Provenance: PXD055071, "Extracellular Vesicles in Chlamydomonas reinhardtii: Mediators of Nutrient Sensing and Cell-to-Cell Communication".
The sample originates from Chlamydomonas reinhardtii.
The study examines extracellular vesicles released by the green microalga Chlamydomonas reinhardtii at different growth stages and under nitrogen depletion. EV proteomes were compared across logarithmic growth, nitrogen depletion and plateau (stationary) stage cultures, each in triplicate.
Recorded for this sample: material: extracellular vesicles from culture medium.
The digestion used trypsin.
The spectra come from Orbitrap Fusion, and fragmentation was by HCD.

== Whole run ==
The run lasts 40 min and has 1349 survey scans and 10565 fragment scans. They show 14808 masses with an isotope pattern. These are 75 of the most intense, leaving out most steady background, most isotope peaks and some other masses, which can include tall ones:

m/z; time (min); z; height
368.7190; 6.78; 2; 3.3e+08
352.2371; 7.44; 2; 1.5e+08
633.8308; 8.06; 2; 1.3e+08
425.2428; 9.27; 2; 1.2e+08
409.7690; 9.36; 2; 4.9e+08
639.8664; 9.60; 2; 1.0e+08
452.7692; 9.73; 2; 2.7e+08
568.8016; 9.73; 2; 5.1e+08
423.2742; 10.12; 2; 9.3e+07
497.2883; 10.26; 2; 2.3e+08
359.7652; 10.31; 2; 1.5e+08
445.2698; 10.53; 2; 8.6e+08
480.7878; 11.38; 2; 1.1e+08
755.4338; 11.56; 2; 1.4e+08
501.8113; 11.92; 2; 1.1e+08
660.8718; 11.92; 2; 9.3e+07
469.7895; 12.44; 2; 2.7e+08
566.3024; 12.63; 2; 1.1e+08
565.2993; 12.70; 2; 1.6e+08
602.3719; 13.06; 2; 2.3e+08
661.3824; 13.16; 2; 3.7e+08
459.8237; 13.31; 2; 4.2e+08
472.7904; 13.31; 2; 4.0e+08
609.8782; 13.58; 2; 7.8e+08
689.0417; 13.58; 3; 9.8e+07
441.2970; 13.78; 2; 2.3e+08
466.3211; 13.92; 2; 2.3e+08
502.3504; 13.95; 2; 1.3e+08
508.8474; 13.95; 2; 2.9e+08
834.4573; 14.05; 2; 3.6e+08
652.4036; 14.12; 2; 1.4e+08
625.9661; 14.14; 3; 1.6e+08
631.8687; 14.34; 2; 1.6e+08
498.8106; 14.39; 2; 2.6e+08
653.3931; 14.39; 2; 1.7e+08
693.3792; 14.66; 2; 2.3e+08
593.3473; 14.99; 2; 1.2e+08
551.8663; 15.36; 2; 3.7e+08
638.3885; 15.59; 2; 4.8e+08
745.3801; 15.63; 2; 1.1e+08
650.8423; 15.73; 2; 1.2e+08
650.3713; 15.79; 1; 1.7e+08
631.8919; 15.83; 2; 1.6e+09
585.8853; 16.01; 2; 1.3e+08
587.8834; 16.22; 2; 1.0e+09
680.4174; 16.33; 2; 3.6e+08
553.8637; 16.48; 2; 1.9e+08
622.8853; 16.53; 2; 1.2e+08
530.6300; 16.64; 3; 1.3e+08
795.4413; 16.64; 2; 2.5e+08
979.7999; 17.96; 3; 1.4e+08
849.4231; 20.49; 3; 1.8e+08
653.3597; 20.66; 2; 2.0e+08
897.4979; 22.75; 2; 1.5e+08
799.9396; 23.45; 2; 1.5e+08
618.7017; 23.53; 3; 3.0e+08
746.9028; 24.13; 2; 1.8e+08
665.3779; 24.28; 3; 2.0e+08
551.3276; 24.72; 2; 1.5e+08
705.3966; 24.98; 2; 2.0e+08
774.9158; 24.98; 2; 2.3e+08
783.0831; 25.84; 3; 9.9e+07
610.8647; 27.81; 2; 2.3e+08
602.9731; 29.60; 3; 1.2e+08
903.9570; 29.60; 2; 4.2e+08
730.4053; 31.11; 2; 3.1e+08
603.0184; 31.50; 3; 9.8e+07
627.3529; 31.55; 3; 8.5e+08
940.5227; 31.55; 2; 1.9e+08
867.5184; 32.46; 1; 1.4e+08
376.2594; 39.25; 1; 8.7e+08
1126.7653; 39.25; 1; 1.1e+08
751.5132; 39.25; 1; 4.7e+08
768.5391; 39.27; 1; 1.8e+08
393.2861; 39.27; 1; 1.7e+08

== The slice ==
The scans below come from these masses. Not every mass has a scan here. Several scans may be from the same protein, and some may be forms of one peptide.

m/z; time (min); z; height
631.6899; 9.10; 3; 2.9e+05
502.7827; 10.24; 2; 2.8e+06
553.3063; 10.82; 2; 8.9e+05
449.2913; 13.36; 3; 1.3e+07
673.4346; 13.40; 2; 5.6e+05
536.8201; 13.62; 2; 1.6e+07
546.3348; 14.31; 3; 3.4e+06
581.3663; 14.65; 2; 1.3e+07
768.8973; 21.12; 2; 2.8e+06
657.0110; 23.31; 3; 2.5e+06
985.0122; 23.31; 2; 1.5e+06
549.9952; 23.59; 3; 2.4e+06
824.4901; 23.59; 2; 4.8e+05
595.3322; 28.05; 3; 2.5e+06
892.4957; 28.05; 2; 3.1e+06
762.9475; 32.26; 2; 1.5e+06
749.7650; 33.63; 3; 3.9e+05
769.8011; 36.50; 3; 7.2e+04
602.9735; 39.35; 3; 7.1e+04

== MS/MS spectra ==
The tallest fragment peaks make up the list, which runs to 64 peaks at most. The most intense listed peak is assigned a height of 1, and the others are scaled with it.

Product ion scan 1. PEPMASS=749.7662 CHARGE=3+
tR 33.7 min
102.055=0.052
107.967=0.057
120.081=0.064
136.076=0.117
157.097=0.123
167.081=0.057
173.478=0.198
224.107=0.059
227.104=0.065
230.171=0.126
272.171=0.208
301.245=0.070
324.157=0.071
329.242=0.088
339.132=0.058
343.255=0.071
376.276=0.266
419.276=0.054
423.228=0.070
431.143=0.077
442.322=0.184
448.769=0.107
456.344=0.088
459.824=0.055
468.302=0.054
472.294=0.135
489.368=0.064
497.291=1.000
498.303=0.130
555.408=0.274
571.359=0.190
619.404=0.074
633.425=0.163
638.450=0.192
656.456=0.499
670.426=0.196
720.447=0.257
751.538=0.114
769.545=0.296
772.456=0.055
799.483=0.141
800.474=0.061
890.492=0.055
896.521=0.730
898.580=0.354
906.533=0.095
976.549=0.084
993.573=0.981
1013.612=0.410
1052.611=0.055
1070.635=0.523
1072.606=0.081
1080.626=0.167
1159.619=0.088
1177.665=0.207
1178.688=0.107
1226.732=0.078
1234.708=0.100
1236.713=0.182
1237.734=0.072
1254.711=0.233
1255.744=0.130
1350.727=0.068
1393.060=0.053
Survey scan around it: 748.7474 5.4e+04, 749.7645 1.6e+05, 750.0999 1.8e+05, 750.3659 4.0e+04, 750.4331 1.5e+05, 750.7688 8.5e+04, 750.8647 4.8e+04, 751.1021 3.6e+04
First choice: [TMT6plex]-VLLTLEDGPSPPEVVTVPR
ID confidence: 0.99
Not ruled out: n/a
Source protein: glutamate--tRNA ligase (CHLRE_11g467547v5, A8JF35)
Assigned peaks:
y2 +PR	272.171
y4 +TV	472.294
y5 +V	571.359
y6 +V	670.426
y7 +E	799.483
y8 +P	896.521
y8++	448.769
y9 +P	993.573
y9++	497.291
y10 +S	1080.626
y11 +P	1177.665
b1 +[TMT6plex]-V	329.242
b2 +L	442.322
b3 +L	555.408
b4 +T	656.456
b5 +L	769.545
b6 +E	898.580
b7 +D	1013.612
b8 +G	1070.635
b10 +PS	1254.711
y9-NH3	976.549
b4-H2O	638.450
b5-H2O	751.538
b8-H2O	1052.611
b10-H2O	1236.713
a1	301.245
internal PE	227.104
internal PPE	324.157
internal PPEV	423.228
imm. E	102.055
whole tag	230.171

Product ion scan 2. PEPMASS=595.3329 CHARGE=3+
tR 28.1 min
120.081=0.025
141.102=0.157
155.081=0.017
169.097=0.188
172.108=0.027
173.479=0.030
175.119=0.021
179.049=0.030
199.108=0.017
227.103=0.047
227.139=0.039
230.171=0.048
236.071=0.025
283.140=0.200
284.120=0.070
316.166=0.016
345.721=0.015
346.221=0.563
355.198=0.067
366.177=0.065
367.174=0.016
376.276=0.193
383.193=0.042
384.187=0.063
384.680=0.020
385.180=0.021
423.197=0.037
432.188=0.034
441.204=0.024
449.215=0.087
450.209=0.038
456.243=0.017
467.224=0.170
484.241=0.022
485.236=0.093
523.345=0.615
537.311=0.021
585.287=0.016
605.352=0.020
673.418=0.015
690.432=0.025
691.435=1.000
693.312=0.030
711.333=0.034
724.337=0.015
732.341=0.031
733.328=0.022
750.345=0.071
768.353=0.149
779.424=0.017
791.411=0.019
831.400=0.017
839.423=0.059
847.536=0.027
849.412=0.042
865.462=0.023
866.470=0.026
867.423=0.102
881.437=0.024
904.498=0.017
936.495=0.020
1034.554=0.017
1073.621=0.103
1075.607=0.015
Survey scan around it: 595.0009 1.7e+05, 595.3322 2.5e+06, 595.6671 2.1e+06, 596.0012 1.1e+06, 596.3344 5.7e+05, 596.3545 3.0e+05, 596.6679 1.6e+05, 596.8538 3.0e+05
First choice: [Acetyl]-ALPGQTTPEGVPAFK[TMT6plex]
ID confidence: 0.90
Not ruled out: n/a
Source protein: GTP-binding nuclear protein (CHLRE_03g191050v5, A8IRX5)
Assigned peaks:
y1 +K[TMT6plex]	376.276
y2 +F	523.345
y4 +PA	691.435
y4++	346.221
y8	1073.621
y8++	537.311
y13++	779.424
b2 +[Acetyl]-AL	227.139
internal PA-CO	141.102
internal PG	155.081
internal PA	169.097
internal TP	199.108
internal PE	227.103
internal PGQ	283.140
internal PAF	316.166
internal PEGV	383.193
internal PGQT	384.187
internal PGQTT	485.236
imm. F	120.081
whole tag	230.171

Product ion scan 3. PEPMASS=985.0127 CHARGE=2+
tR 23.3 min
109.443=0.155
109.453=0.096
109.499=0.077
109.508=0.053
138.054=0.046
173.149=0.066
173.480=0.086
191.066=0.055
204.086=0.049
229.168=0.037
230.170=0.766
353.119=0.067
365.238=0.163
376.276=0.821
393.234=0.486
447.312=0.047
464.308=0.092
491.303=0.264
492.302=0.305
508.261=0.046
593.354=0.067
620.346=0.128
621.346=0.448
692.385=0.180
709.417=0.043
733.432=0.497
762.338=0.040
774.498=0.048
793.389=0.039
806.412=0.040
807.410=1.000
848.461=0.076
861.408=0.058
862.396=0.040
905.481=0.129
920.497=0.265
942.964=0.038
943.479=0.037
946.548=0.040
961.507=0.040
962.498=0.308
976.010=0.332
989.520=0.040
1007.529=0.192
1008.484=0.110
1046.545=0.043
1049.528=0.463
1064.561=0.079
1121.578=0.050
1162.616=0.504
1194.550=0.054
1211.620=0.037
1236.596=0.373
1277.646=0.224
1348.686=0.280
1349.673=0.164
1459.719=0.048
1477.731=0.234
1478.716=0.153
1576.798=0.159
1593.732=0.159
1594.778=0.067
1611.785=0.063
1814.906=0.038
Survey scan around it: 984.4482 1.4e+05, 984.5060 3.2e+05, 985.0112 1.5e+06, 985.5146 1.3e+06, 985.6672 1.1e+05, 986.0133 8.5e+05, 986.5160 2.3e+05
First choice: [TMT6plex]-YVEADLSGGDLEDK[TMT6plex]
ID confidence: 0.99
Not ruled out: n/a
Source protein: Large ribosomal subunit protein uL18 C-terminal eukaryotes domain-containing protein (CHLRE_14g621450v5, A8HP55)
Assigned peaks:
y1 +K[TMT6plex]	376.276
y2 +D	491.303
y3 +E	620.346
y4 +L	733.432
y5 +D	848.461
y6 +G	905.481
y7 +G	962.498
y8 +S	1049.528
y9 +L	1162.616
y10 +D	1277.646
y11 +A	1348.686
y12 +E	1477.731
y13 +V	1576.798
b1 +[TMT6plex]-Y	393.234
b2 +V	492.302
b3 +E	621.346
b4 +A	692.385
b5 +D	807.410
b6 +L	920.497
b7 +S	1007.529
b8 +G	1064.561
b9 +G	1121.578
b10 +D	1236.596
b11 +L	1349.673
b12 +E	1478.716
b13 +D	1593.732
y12-H2O	1459.719
b7-H2O	989.520
b8-H2O	1046.545
a1	365.238
a2	464.308
a3	593.354
parent-H2O++	976.010
whole tag	230.170

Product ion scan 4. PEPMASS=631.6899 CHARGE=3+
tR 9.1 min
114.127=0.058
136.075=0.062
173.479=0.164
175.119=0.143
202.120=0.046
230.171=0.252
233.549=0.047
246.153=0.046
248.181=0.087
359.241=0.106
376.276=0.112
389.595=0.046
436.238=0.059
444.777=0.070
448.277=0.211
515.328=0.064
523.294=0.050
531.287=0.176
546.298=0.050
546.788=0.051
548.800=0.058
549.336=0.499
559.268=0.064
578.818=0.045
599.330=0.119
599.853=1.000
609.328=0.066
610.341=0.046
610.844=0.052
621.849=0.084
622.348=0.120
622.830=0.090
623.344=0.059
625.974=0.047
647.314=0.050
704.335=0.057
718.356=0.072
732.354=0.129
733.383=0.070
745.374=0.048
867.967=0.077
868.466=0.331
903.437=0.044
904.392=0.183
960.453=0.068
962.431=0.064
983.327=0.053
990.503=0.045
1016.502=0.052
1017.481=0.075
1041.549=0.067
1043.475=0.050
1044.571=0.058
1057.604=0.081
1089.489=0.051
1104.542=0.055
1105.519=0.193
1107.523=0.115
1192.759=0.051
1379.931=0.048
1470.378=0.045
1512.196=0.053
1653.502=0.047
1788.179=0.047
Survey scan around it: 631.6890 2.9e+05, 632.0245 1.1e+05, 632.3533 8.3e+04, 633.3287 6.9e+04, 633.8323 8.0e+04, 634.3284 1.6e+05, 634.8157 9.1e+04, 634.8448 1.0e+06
First choice: no peptide assigned

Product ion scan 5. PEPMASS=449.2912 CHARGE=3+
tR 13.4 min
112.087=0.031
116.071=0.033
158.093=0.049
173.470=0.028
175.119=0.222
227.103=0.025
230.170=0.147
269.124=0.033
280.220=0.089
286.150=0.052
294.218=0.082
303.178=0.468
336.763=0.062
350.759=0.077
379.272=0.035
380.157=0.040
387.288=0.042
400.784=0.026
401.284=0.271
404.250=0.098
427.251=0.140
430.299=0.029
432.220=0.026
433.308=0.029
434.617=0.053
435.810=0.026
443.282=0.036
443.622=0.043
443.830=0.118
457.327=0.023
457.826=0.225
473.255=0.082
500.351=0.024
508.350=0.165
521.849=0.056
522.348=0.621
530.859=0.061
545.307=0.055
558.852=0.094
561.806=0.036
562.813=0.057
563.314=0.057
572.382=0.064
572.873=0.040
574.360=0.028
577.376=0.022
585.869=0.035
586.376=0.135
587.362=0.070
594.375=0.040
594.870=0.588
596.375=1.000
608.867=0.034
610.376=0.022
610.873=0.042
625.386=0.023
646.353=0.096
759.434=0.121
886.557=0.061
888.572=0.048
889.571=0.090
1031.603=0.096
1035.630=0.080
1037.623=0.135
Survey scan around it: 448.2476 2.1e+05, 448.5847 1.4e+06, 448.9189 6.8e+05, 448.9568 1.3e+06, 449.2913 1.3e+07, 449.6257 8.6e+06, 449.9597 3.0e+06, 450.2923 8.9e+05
First choice: [TMT6plex]-K[TMT6plex]LTLEQR
ID confidence: 0.99
Not ruled out: n/a
Source protein: Large ribosomal subunit protein uL18 C-terminal eukaryotes domain-containing protein (CHLRE_14g621450v5, A8HP55)
Assigned peaks:
y1 +R	175.119
y2 +Q	303.178
y3 +E	432.220
y4 +L	545.307
y5 +T	646.353
y6 +L	759.434
b1++ +[TMT6plex]-K[TMT6plex]	294.218
b2++ +L	350.759
b3++ +T	401.284
b4++ +L	457.826
b5++ +E	522.348
b6++ +Q	586.376
y1-NH3	158.093
y2-NH3	286.150
b6-H2O++	577.376
imm. R-NH3	112.087
whole tag	230.170

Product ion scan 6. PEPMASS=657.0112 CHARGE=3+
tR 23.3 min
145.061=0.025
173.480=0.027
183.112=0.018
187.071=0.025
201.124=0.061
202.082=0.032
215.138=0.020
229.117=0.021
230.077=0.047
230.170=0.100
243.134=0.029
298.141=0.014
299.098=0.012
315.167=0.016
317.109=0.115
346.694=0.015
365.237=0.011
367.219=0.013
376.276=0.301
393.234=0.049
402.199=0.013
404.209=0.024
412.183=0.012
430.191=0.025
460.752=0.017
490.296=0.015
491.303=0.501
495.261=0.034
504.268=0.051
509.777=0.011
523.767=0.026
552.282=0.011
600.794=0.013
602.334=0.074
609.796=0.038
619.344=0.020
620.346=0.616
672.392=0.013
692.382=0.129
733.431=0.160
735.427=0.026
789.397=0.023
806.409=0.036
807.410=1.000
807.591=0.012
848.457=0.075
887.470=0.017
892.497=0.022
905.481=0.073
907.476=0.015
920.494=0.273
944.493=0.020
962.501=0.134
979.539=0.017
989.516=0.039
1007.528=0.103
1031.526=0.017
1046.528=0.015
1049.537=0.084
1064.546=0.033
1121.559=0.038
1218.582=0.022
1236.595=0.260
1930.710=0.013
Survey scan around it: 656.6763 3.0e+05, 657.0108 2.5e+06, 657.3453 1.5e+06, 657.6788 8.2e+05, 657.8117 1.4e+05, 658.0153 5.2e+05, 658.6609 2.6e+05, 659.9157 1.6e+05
The same neutral mass as scan 3, in a different charge state and at about the same time. Shared peaks include that scan's y1, y2, y3, y4, y5, y6, y7 and y8.
First choice: [TMT6plex]-YVEADLSGGDLEDK[TMT6plex]
ID confidence: 0.99
Not ruled out: n/a
Source protein: Large ribosomal subunit protein uL18 C-terminal eukaryotes domain-containing protein (CHLRE_14g621450v5, A8HP55)
Assigned peaks:
y1 +K[TMT6plex]	376.276
y2 +D	491.303
y3 +E	620.346
y4 +L	733.431
y4++	367.219
y5 +D	848.457
y6 +G	905.481
y7 +G	962.501
y8 +S	1049.537
b1 +[TMT6plex]-Y	393.234
b4 +VEA	692.382
b5 +D	807.410
b6 +L	920.494
b7 +S	1007.528
b8 +G	1064.546
b9 +G	1121.559
b10 +D	1236.595
y3-H2O	602.334
y6-H2O	887.470
y7-H2O	944.493
y8-H2O	1031.526
b5-H2O	789.397
b7-H2O	989.516
b8-H2O	1046.528
b10-H2O	1218.582
a1	365.237
a6	892.497
internal SG	145.061
internal LS-H2O	183.112
internal AD	187.071
internal LS	201.124
internal SGG	202.082
internal LE-CO	215.138
internal VE	229.117
internal GGD	230.077
internal LE	243.134
internal LSGG	315.167
internal SGGD	317.109
whole tag	230.170

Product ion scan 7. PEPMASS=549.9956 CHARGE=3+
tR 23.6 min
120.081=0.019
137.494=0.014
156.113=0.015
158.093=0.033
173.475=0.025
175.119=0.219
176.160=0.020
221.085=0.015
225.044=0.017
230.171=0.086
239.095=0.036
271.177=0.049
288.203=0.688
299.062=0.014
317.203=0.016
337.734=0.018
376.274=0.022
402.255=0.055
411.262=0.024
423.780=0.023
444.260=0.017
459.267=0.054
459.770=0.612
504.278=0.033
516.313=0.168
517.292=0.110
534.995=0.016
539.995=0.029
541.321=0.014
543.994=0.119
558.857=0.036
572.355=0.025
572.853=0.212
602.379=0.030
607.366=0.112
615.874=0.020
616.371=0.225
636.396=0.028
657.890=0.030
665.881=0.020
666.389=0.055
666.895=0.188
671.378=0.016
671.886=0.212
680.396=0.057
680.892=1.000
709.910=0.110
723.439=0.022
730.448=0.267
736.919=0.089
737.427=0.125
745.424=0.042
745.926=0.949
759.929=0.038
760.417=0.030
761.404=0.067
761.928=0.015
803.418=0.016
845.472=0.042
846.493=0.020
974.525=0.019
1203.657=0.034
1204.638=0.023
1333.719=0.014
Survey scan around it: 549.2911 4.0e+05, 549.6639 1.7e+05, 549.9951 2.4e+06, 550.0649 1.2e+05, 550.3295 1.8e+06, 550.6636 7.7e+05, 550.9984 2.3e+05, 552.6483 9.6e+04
First choice: [TMT6plex]-SK[TMT6plex]EDILSEIR
ID confidence: 0.99
Not ruled out: n/a
Source protein: Phosphate translocator protein (EZY14, A2PZC5)
Assigned peaks:
y1 +R	175.119
y2 +I	288.203
y4 +SE	504.278
y6 +IL	730.448
y7 +D	845.472
y8 +E	974.525
y9++ +K[TMT6plex]	666.389
b1 +[TMT6plex]-S	317.203
b2++ +K[TMT6plex]	337.734
b3++ +E	402.255
b4++ +D	459.770
b5++ +I	516.313
b6++ +L	572.853
b7++ +S	616.371
b8++ +E	680.892
b9++ +I	737.427
y1-NH3	158.093
y2-NH3	271.177
b7-H2O++	607.366
b8-H2O++	671.886
parent-H2O+++	543.994
whole tag	230.171

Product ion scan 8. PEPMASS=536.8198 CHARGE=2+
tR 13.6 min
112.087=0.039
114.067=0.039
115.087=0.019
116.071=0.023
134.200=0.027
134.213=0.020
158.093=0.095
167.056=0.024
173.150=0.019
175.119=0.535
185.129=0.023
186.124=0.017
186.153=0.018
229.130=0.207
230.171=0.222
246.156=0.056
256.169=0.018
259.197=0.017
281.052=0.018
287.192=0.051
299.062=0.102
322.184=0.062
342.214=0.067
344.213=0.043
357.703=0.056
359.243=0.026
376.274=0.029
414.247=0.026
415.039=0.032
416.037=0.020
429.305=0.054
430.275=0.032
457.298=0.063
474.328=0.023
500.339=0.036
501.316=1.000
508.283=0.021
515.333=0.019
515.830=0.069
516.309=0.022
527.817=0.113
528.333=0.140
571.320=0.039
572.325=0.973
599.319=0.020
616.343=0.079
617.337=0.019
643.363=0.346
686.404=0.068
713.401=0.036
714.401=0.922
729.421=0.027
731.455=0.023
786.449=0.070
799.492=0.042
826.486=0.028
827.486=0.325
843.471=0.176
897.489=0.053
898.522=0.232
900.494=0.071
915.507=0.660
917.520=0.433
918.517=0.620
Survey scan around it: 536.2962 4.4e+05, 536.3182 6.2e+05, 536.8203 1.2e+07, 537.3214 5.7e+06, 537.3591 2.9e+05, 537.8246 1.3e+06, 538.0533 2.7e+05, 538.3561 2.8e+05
First choice: [TMT6plex]-GGIDAAIAR
ID confidence: 0.99
Not ruled out: n/a
Source protein: isocitrate lyase (CHLRE_06g282800v5, A8J244)
Assigned peaks:
y1 +R	175.119
y2 +A	246.156
y3 +I	359.243
y4 +A	430.275
y5 +A	501.316
y6 +D	616.343
y7 +I	729.421
y8 +G	786.449
b1 +[TMT6plex]-G	287.192
b2 +G	344.213
b3 +I	457.298
b4 +D	572.325
b5 +A	643.363
b6 +A	714.401
b7 +I	827.486
b8 +A	898.522
y1-NH3	158.093
y2-NH3	229.130
y3-NH3	342.214
y6-NH3	599.319
a1	259.197
a3	429.305
a6	686.404
a7	799.492
parent-H2O++	527.817
internal AI	185.129
imm. R-NH3	112.087
whole tag	230.171

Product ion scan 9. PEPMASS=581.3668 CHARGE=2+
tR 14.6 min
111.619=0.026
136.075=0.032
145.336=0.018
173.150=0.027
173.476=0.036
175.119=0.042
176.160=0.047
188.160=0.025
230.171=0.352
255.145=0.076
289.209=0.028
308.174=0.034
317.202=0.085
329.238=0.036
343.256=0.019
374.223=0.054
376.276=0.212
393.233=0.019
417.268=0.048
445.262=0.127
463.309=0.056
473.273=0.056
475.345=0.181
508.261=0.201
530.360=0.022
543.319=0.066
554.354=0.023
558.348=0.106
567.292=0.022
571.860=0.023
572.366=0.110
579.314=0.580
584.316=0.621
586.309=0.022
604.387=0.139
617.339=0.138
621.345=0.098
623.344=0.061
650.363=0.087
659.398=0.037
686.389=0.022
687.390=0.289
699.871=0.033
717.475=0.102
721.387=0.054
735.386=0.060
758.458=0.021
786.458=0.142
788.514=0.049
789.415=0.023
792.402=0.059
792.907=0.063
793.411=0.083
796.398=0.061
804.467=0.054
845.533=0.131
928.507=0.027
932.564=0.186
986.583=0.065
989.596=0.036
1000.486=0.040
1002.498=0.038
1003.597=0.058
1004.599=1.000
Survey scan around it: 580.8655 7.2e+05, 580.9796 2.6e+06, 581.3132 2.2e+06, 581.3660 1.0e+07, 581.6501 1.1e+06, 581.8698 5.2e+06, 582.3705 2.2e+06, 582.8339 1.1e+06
First choice: [TMT6plex]-SGALDIK[TMT6plex]
ID confidence: 0.60
Not ruled out: none of these [0.40]
Source protein: Uncharacterized protein (CHLRE_17g741950v5, A0A2K3CRT2), if the peptide is right
Assigned peaks:
y1 +K[TMT6plex]	376.276
y3 +DI	604.387
y4 +L	717.475
y5 +A	788.514
y6 +G	845.533
b1 +[TMT6plex]-S	317.202
b2 +G	374.223
b3 +A	445.262
b4 +L	558.348
b6 +DI	786.458
a1	289.209
a3	417.268
a6	758.458
parent-H2O++	572.366
whole tag	230.171

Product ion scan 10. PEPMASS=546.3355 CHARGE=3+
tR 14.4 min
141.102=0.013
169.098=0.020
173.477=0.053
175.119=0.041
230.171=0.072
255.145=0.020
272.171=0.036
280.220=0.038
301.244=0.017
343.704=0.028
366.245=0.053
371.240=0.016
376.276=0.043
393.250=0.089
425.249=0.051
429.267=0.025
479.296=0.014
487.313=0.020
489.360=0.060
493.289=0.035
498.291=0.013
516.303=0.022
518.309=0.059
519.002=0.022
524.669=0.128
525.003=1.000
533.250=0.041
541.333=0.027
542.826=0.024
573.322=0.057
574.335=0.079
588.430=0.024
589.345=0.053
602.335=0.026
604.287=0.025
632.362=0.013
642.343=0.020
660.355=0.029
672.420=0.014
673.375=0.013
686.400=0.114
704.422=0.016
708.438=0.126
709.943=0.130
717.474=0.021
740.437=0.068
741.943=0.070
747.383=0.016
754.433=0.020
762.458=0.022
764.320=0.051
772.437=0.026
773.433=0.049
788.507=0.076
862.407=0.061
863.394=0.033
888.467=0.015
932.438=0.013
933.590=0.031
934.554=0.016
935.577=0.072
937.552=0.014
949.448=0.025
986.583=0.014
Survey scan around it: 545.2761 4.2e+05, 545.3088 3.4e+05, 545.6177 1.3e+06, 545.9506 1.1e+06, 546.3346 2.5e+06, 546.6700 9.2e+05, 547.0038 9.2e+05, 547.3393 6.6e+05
First choice: [TMT6plex]-K[TMT6plex]M[Oxidation]DAEVLK[TMT6plex]
ID confidence: 0.90
Not ruled out: n/a
Source protein: Large ribosomal subunit protein uL18 C-terminal eukaryotes domain-containing protein (CHLRE_14g621450v5, A8HP55)
Assigned peaks:
y1 +K[TMT6plex]	376.276
y2 +L	489.360
y3 +V	588.430
y4 +E	717.474
y5 +A	788.507
b3++ +[TMT6plex]-K[TMT6plex]M[Oxidation]D	425.249
parent-CH4SO+++	525.003
whole tag	230.171

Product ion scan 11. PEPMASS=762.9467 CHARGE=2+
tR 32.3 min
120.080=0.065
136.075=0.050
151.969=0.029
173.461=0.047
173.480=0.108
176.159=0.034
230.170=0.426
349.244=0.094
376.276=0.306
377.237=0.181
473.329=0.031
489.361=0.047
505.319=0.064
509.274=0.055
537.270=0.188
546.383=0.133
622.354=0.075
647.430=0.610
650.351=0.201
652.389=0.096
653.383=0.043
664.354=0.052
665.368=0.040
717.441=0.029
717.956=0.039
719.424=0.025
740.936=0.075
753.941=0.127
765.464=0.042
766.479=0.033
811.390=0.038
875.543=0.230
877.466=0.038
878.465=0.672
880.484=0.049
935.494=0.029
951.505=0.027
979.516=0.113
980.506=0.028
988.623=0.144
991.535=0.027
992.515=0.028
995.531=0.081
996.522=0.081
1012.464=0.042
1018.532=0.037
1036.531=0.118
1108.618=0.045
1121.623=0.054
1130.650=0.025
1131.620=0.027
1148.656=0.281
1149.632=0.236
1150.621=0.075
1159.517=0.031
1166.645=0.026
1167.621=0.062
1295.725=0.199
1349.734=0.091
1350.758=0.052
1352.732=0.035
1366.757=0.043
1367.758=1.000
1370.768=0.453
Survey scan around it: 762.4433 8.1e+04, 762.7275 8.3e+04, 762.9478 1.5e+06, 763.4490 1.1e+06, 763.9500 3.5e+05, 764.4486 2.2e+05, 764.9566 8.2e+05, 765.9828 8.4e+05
First choice: [TMT6plex]-FC[Carbamidomethyl]LLDTGLK[TMT6plex]
ID confidence: 0.99
Not ruled out: n/a
Source protein: Large ribosomal subunit protein uL18 C-terminal eukaryotes domain-containing protein (CHLRE_14g621450v5, A8HP55)
Assigned peaks:
y1 +K[TMT6plex]	376.276
y2 +L	489.361
y3 +G	546.383
y4 +T	647.430
y6 +LD	875.543
y7 +L	988.623
y8 +C[Carbamidomethyl]	1148.656
b1 +[TMT6plex]-F	377.237
b2 +C[Carbamidomethyl]	537.270
b3 +L	650.351
b5 +LD	878.465
b6 +T	979.516
b7 +G	1036.531
b8 +L	1149.632
y8-H2O	1130.650
b7-H2O	1018.532
b8-H2O	1131.620
a1	349.244
a2	509.274
a3	622.354
a8	1121.623
parent-H2O++	753.941
imm. F	120.080
whole tag	230.170

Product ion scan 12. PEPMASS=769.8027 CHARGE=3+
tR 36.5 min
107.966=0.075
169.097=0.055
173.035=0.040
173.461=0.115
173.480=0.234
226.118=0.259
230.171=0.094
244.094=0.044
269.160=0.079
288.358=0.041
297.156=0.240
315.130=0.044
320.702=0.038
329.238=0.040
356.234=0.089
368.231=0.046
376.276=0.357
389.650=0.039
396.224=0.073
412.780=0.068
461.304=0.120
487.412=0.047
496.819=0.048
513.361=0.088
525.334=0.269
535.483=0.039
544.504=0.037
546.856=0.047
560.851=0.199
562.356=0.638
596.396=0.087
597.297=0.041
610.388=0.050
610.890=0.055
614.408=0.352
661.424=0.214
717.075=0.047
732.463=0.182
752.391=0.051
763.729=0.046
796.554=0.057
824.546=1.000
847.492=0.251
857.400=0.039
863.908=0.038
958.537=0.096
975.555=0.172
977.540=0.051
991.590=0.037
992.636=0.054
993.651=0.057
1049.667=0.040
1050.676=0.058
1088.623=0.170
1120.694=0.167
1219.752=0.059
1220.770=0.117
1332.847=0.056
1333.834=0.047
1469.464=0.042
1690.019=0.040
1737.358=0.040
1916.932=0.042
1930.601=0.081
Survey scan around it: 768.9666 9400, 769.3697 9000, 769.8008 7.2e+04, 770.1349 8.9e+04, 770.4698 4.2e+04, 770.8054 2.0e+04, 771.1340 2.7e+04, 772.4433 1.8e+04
First choice: [TMT6plex]-VIATPLPAGAVLQDAVWK[TMT6plex]
ID confidence: 0.99
Not ruled out: n/a
Source protein: Uncharacterized protein (CHLRE_16g659850v5, A0A2K3CTG0)
Assigned peaks:
y1 +K[TMT6plex]	376.276
y2 +W	562.356
y3 +V	661.424
y4 +A	732.463
y5 +D	847.492
y6 +Q	975.555
y7 +L	1088.623
b1 +[TMT6plex]-V	329.238
b3 +IA	513.361
b4 +T	614.408
b6 +PL	824.546
b8 +PA	992.636
b9 +G	1049.667
b10 +A	1120.694
b11 +V	1219.752
b12 +L	1332.847
b4-H2O	596.396
a6	796.554
internal PA	169.097
internal PAG	226.118
internal QD	244.094
internal PAGA	297.156
internal QDA	315.130
internal PAGAV	396.224
whole tag	230.171

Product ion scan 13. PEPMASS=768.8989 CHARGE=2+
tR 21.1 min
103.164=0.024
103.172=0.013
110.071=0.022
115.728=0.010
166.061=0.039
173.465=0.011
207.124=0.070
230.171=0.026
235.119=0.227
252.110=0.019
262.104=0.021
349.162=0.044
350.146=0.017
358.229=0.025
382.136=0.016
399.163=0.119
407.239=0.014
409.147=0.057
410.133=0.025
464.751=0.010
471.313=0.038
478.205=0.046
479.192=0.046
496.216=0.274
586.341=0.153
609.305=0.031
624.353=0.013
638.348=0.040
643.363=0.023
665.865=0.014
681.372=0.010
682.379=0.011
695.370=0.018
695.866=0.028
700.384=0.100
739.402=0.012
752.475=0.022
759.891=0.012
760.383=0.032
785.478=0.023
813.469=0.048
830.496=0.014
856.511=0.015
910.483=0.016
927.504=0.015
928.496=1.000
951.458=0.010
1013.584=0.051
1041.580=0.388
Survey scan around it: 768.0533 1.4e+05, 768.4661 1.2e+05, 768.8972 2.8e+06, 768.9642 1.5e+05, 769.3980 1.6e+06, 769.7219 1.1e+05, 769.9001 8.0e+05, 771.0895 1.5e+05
First choice: [TMT6plex]-GALDGGLDIPHNE
ID confidence: 0.99
Not ruled out: n/a
Source protein: Large ribosomal subunit protein uL18 C-terminal eukaryotes domain-containing protein (CHLRE_14g621450v5, A8HP55)
Assigned peaks:
y2 +NE	262.104
y3 +H	399.163
y4 +P	496.216
y5 +I	609.305
y9	951.458
b2 +[TMT6plex]-GA	358.229
b3 +L	471.313
b4 +D	586.341
b5 +G	643.363
b6 +G	700.384
b7 +L	813.469
b8 +D	928.496
b9 +I	1041.580
b11++ +PH	638.348
b12++ +N	695.370
y3-NH3	382.136
y4-H2O	478.205
y4-NH3	479.192
b6-H2O	682.379
b8-H2O	910.483
a7	785.478
a9	1013.584
parent-H2O++	759.891
parent-NH3++	760.383
internal PH-CO	207.124
internal PH	235.119
internal HN	252.110
internal PHN	349.162
imm. H	110.071
whole tag	230.171
b12++ isotope	695.866

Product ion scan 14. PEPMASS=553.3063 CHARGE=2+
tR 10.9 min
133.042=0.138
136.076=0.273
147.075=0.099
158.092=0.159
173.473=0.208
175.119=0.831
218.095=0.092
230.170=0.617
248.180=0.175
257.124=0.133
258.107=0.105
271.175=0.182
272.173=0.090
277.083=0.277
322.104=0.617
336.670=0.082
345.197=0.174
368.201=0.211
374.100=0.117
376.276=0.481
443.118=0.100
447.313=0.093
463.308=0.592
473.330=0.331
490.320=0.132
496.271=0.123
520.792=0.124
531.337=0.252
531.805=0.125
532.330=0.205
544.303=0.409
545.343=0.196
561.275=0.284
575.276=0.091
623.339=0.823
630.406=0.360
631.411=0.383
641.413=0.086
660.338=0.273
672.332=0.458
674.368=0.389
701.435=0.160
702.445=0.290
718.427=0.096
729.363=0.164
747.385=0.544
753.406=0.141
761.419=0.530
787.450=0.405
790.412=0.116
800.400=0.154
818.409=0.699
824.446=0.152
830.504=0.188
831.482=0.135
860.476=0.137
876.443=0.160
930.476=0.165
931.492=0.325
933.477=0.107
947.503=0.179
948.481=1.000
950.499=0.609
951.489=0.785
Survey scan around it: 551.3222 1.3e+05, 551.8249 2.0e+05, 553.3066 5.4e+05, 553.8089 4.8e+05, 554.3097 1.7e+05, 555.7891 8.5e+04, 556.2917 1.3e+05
First choice: [TMT6plex]-DSEVSALR
ID confidence: 0.98
Not ruled out: n/a
Source protein: SF-assemblin (Q39618)
Assigned peaks:
y1 +R	175.119
y5	545.343
y7 +SE	761.419
b1 +[TMT6plex]-D	345.197
b3 +SE	561.275
b4 +V	660.338
b5 +S	747.385
b6 +A	818.409
b7 +L	931.492
y1-NH3	158.092
y2-NH3	271.175
b5-H2O	729.363
b6-H2O	800.400
a6	790.412
parent-H2O++	544.303
whole tag	230.170

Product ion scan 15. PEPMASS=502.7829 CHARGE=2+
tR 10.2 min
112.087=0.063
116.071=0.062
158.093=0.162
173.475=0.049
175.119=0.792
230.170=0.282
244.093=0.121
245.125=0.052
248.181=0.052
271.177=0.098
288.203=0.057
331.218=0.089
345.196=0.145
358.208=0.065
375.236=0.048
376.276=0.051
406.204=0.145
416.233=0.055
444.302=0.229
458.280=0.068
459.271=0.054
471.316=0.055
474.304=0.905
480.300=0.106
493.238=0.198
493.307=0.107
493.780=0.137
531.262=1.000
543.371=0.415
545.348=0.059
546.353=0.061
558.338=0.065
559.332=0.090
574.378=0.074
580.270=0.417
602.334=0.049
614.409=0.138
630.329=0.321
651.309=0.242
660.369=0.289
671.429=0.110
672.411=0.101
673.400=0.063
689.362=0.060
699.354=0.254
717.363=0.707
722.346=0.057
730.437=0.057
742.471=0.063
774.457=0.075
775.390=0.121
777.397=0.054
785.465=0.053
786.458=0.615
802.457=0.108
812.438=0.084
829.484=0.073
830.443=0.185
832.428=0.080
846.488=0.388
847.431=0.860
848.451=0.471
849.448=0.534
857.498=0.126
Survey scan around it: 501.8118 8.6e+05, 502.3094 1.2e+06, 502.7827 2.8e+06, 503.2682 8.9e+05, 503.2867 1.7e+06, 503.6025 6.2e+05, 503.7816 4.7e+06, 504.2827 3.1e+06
First choice: [TMT6plex]-DADVSIR
ID confidence: 0.99
Not ruled out: n/a
Source protein: AP-1 complex subunit gamma (CHLRE_16g676650v5, A0A2K3CVC5)
Assigned peaks:
y1 +R	175.119
y2 +I	288.203
y3 +S	375.236
y4 +V	474.304
y6 +AD	660.369
b1 +[TMT6plex]-D	345.196
b2 +A	416.233
b3 +D	531.262
b4 +V	630.329
b5 +S	717.363
b6 +I	830.443
y1-NH3	158.093
y2-NH3	271.177
y3-NH3	358.208
b5-H2O	699.354
b6-H2O	812.438
a4	602.334
a6	802.457
parent-H2O++	493.780
imm. R-NH3	112.087
whole tag	230.170

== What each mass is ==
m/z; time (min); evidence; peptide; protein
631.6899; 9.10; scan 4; not assigned; -
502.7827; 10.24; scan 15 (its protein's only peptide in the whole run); [TMT6plex]-DADVSIR; AP-1 complex subunit gamma (A0A2K3CVC5) (rests on one peptide)
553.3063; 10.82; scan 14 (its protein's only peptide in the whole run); [TMT6plex]-DSEVSALR; SF-assemblin (Q39618) (rests on one peptide)
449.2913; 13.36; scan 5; [TMT6plex]-K[TMT6plex]LTLEQR; Large ribosomal subunit protein uL18 C-terminal eukaryotes domain-containing protein (A8HP55)
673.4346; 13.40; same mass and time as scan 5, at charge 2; [TMT6plex]-K[TMT6plex]LTLEQR; Large ribosomal subunit protein uL18 C-terminal eukaryotes domain-containing protein (A8HP55)
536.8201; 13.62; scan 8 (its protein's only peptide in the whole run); [TMT6plex]-GGIDAAIAR; isocitrate lyase (A8J244) (rests on one peptide)
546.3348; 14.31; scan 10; [TMT6plex]-K[TMT6plex]M[Oxidation]DAEVLK[TMT6plex]; Large ribosomal subunit protein uL18 C-terminal eukaryotes domain-containing protein (A8HP55)
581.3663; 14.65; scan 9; [TMT6plex]-SGALDIK[TMT6plex] (uncertain); Uncharacterized protein (A0A2K3CRT2), if the peptide is right
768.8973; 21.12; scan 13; [TMT6plex]-GALDGGLDIPHNE; Large ribosomal subunit protein uL18 C-terminal eukaryotes domain-containing protein (A8HP55)
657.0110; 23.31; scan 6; [TMT6plex]-YVEADLSGGDLEDK[TMT6plex]; Large ribosomal subunit protein uL18 C-terminal eukaryotes domain-containing protein (A8HP55)
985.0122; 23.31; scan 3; [TMT6plex]-YVEADLSGGDLEDK[TMT6plex]; Large ribosomal subunit protein uL18 C-terminal eukaryotes domain-containing protein (A8HP55)
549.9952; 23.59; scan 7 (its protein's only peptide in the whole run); [TMT6plex]-SK[TMT6plex]EDILSEIR; EZY14 (rests on one peptide)
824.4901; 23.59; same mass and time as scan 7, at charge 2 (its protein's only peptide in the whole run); [TMT6plex]-SK[TMT6plex]EDILSEIR; EZY14 (rests on one peptide)
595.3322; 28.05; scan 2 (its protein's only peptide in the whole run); [Acetyl]-ALPGQTTPEGVPAFK[TMT6plex]; GTP-binding nuclear protein (A8IRX5) (rests on one peptide)
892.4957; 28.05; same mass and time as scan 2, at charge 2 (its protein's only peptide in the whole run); [Acetyl]-ALPGQTTPEGVPAFK[TMT6plex]; GTP-binding nuclear protein (A8IRX5) (rests on one peptide)
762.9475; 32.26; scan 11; [TMT6plex]-FC[Carbamidomethyl]LLDTGLK[TMT6plex]; Large ribosomal subunit protein uL18 C-terminal eukaryotes domain-containing protein (A8HP55)
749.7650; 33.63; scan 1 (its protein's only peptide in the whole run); [TMT6plex]-VLLTLEDGPSPPEVVTVPR; glutamate--tRNA ligase (A8JF35) (rests on one peptide)
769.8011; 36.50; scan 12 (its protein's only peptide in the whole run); [TMT6plex]-VIATPLPAGAVLQDAVWK[TMT6plex]; Uncharacterized protein (A0A2K3CTG0) (rests on one peptide)
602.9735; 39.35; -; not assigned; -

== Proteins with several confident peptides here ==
- Scans 3, 5, 6, 10, 11 and 13: 5 peptides of Large ribosomal subunit protein uL18 C-terminal eukaryotes domain-containing protein (CHLRE_14g621450v5, A8HP55). These scans cover residues 143-151, 165-177, 189-196, 226-239 and 271-277 of its 293 residues.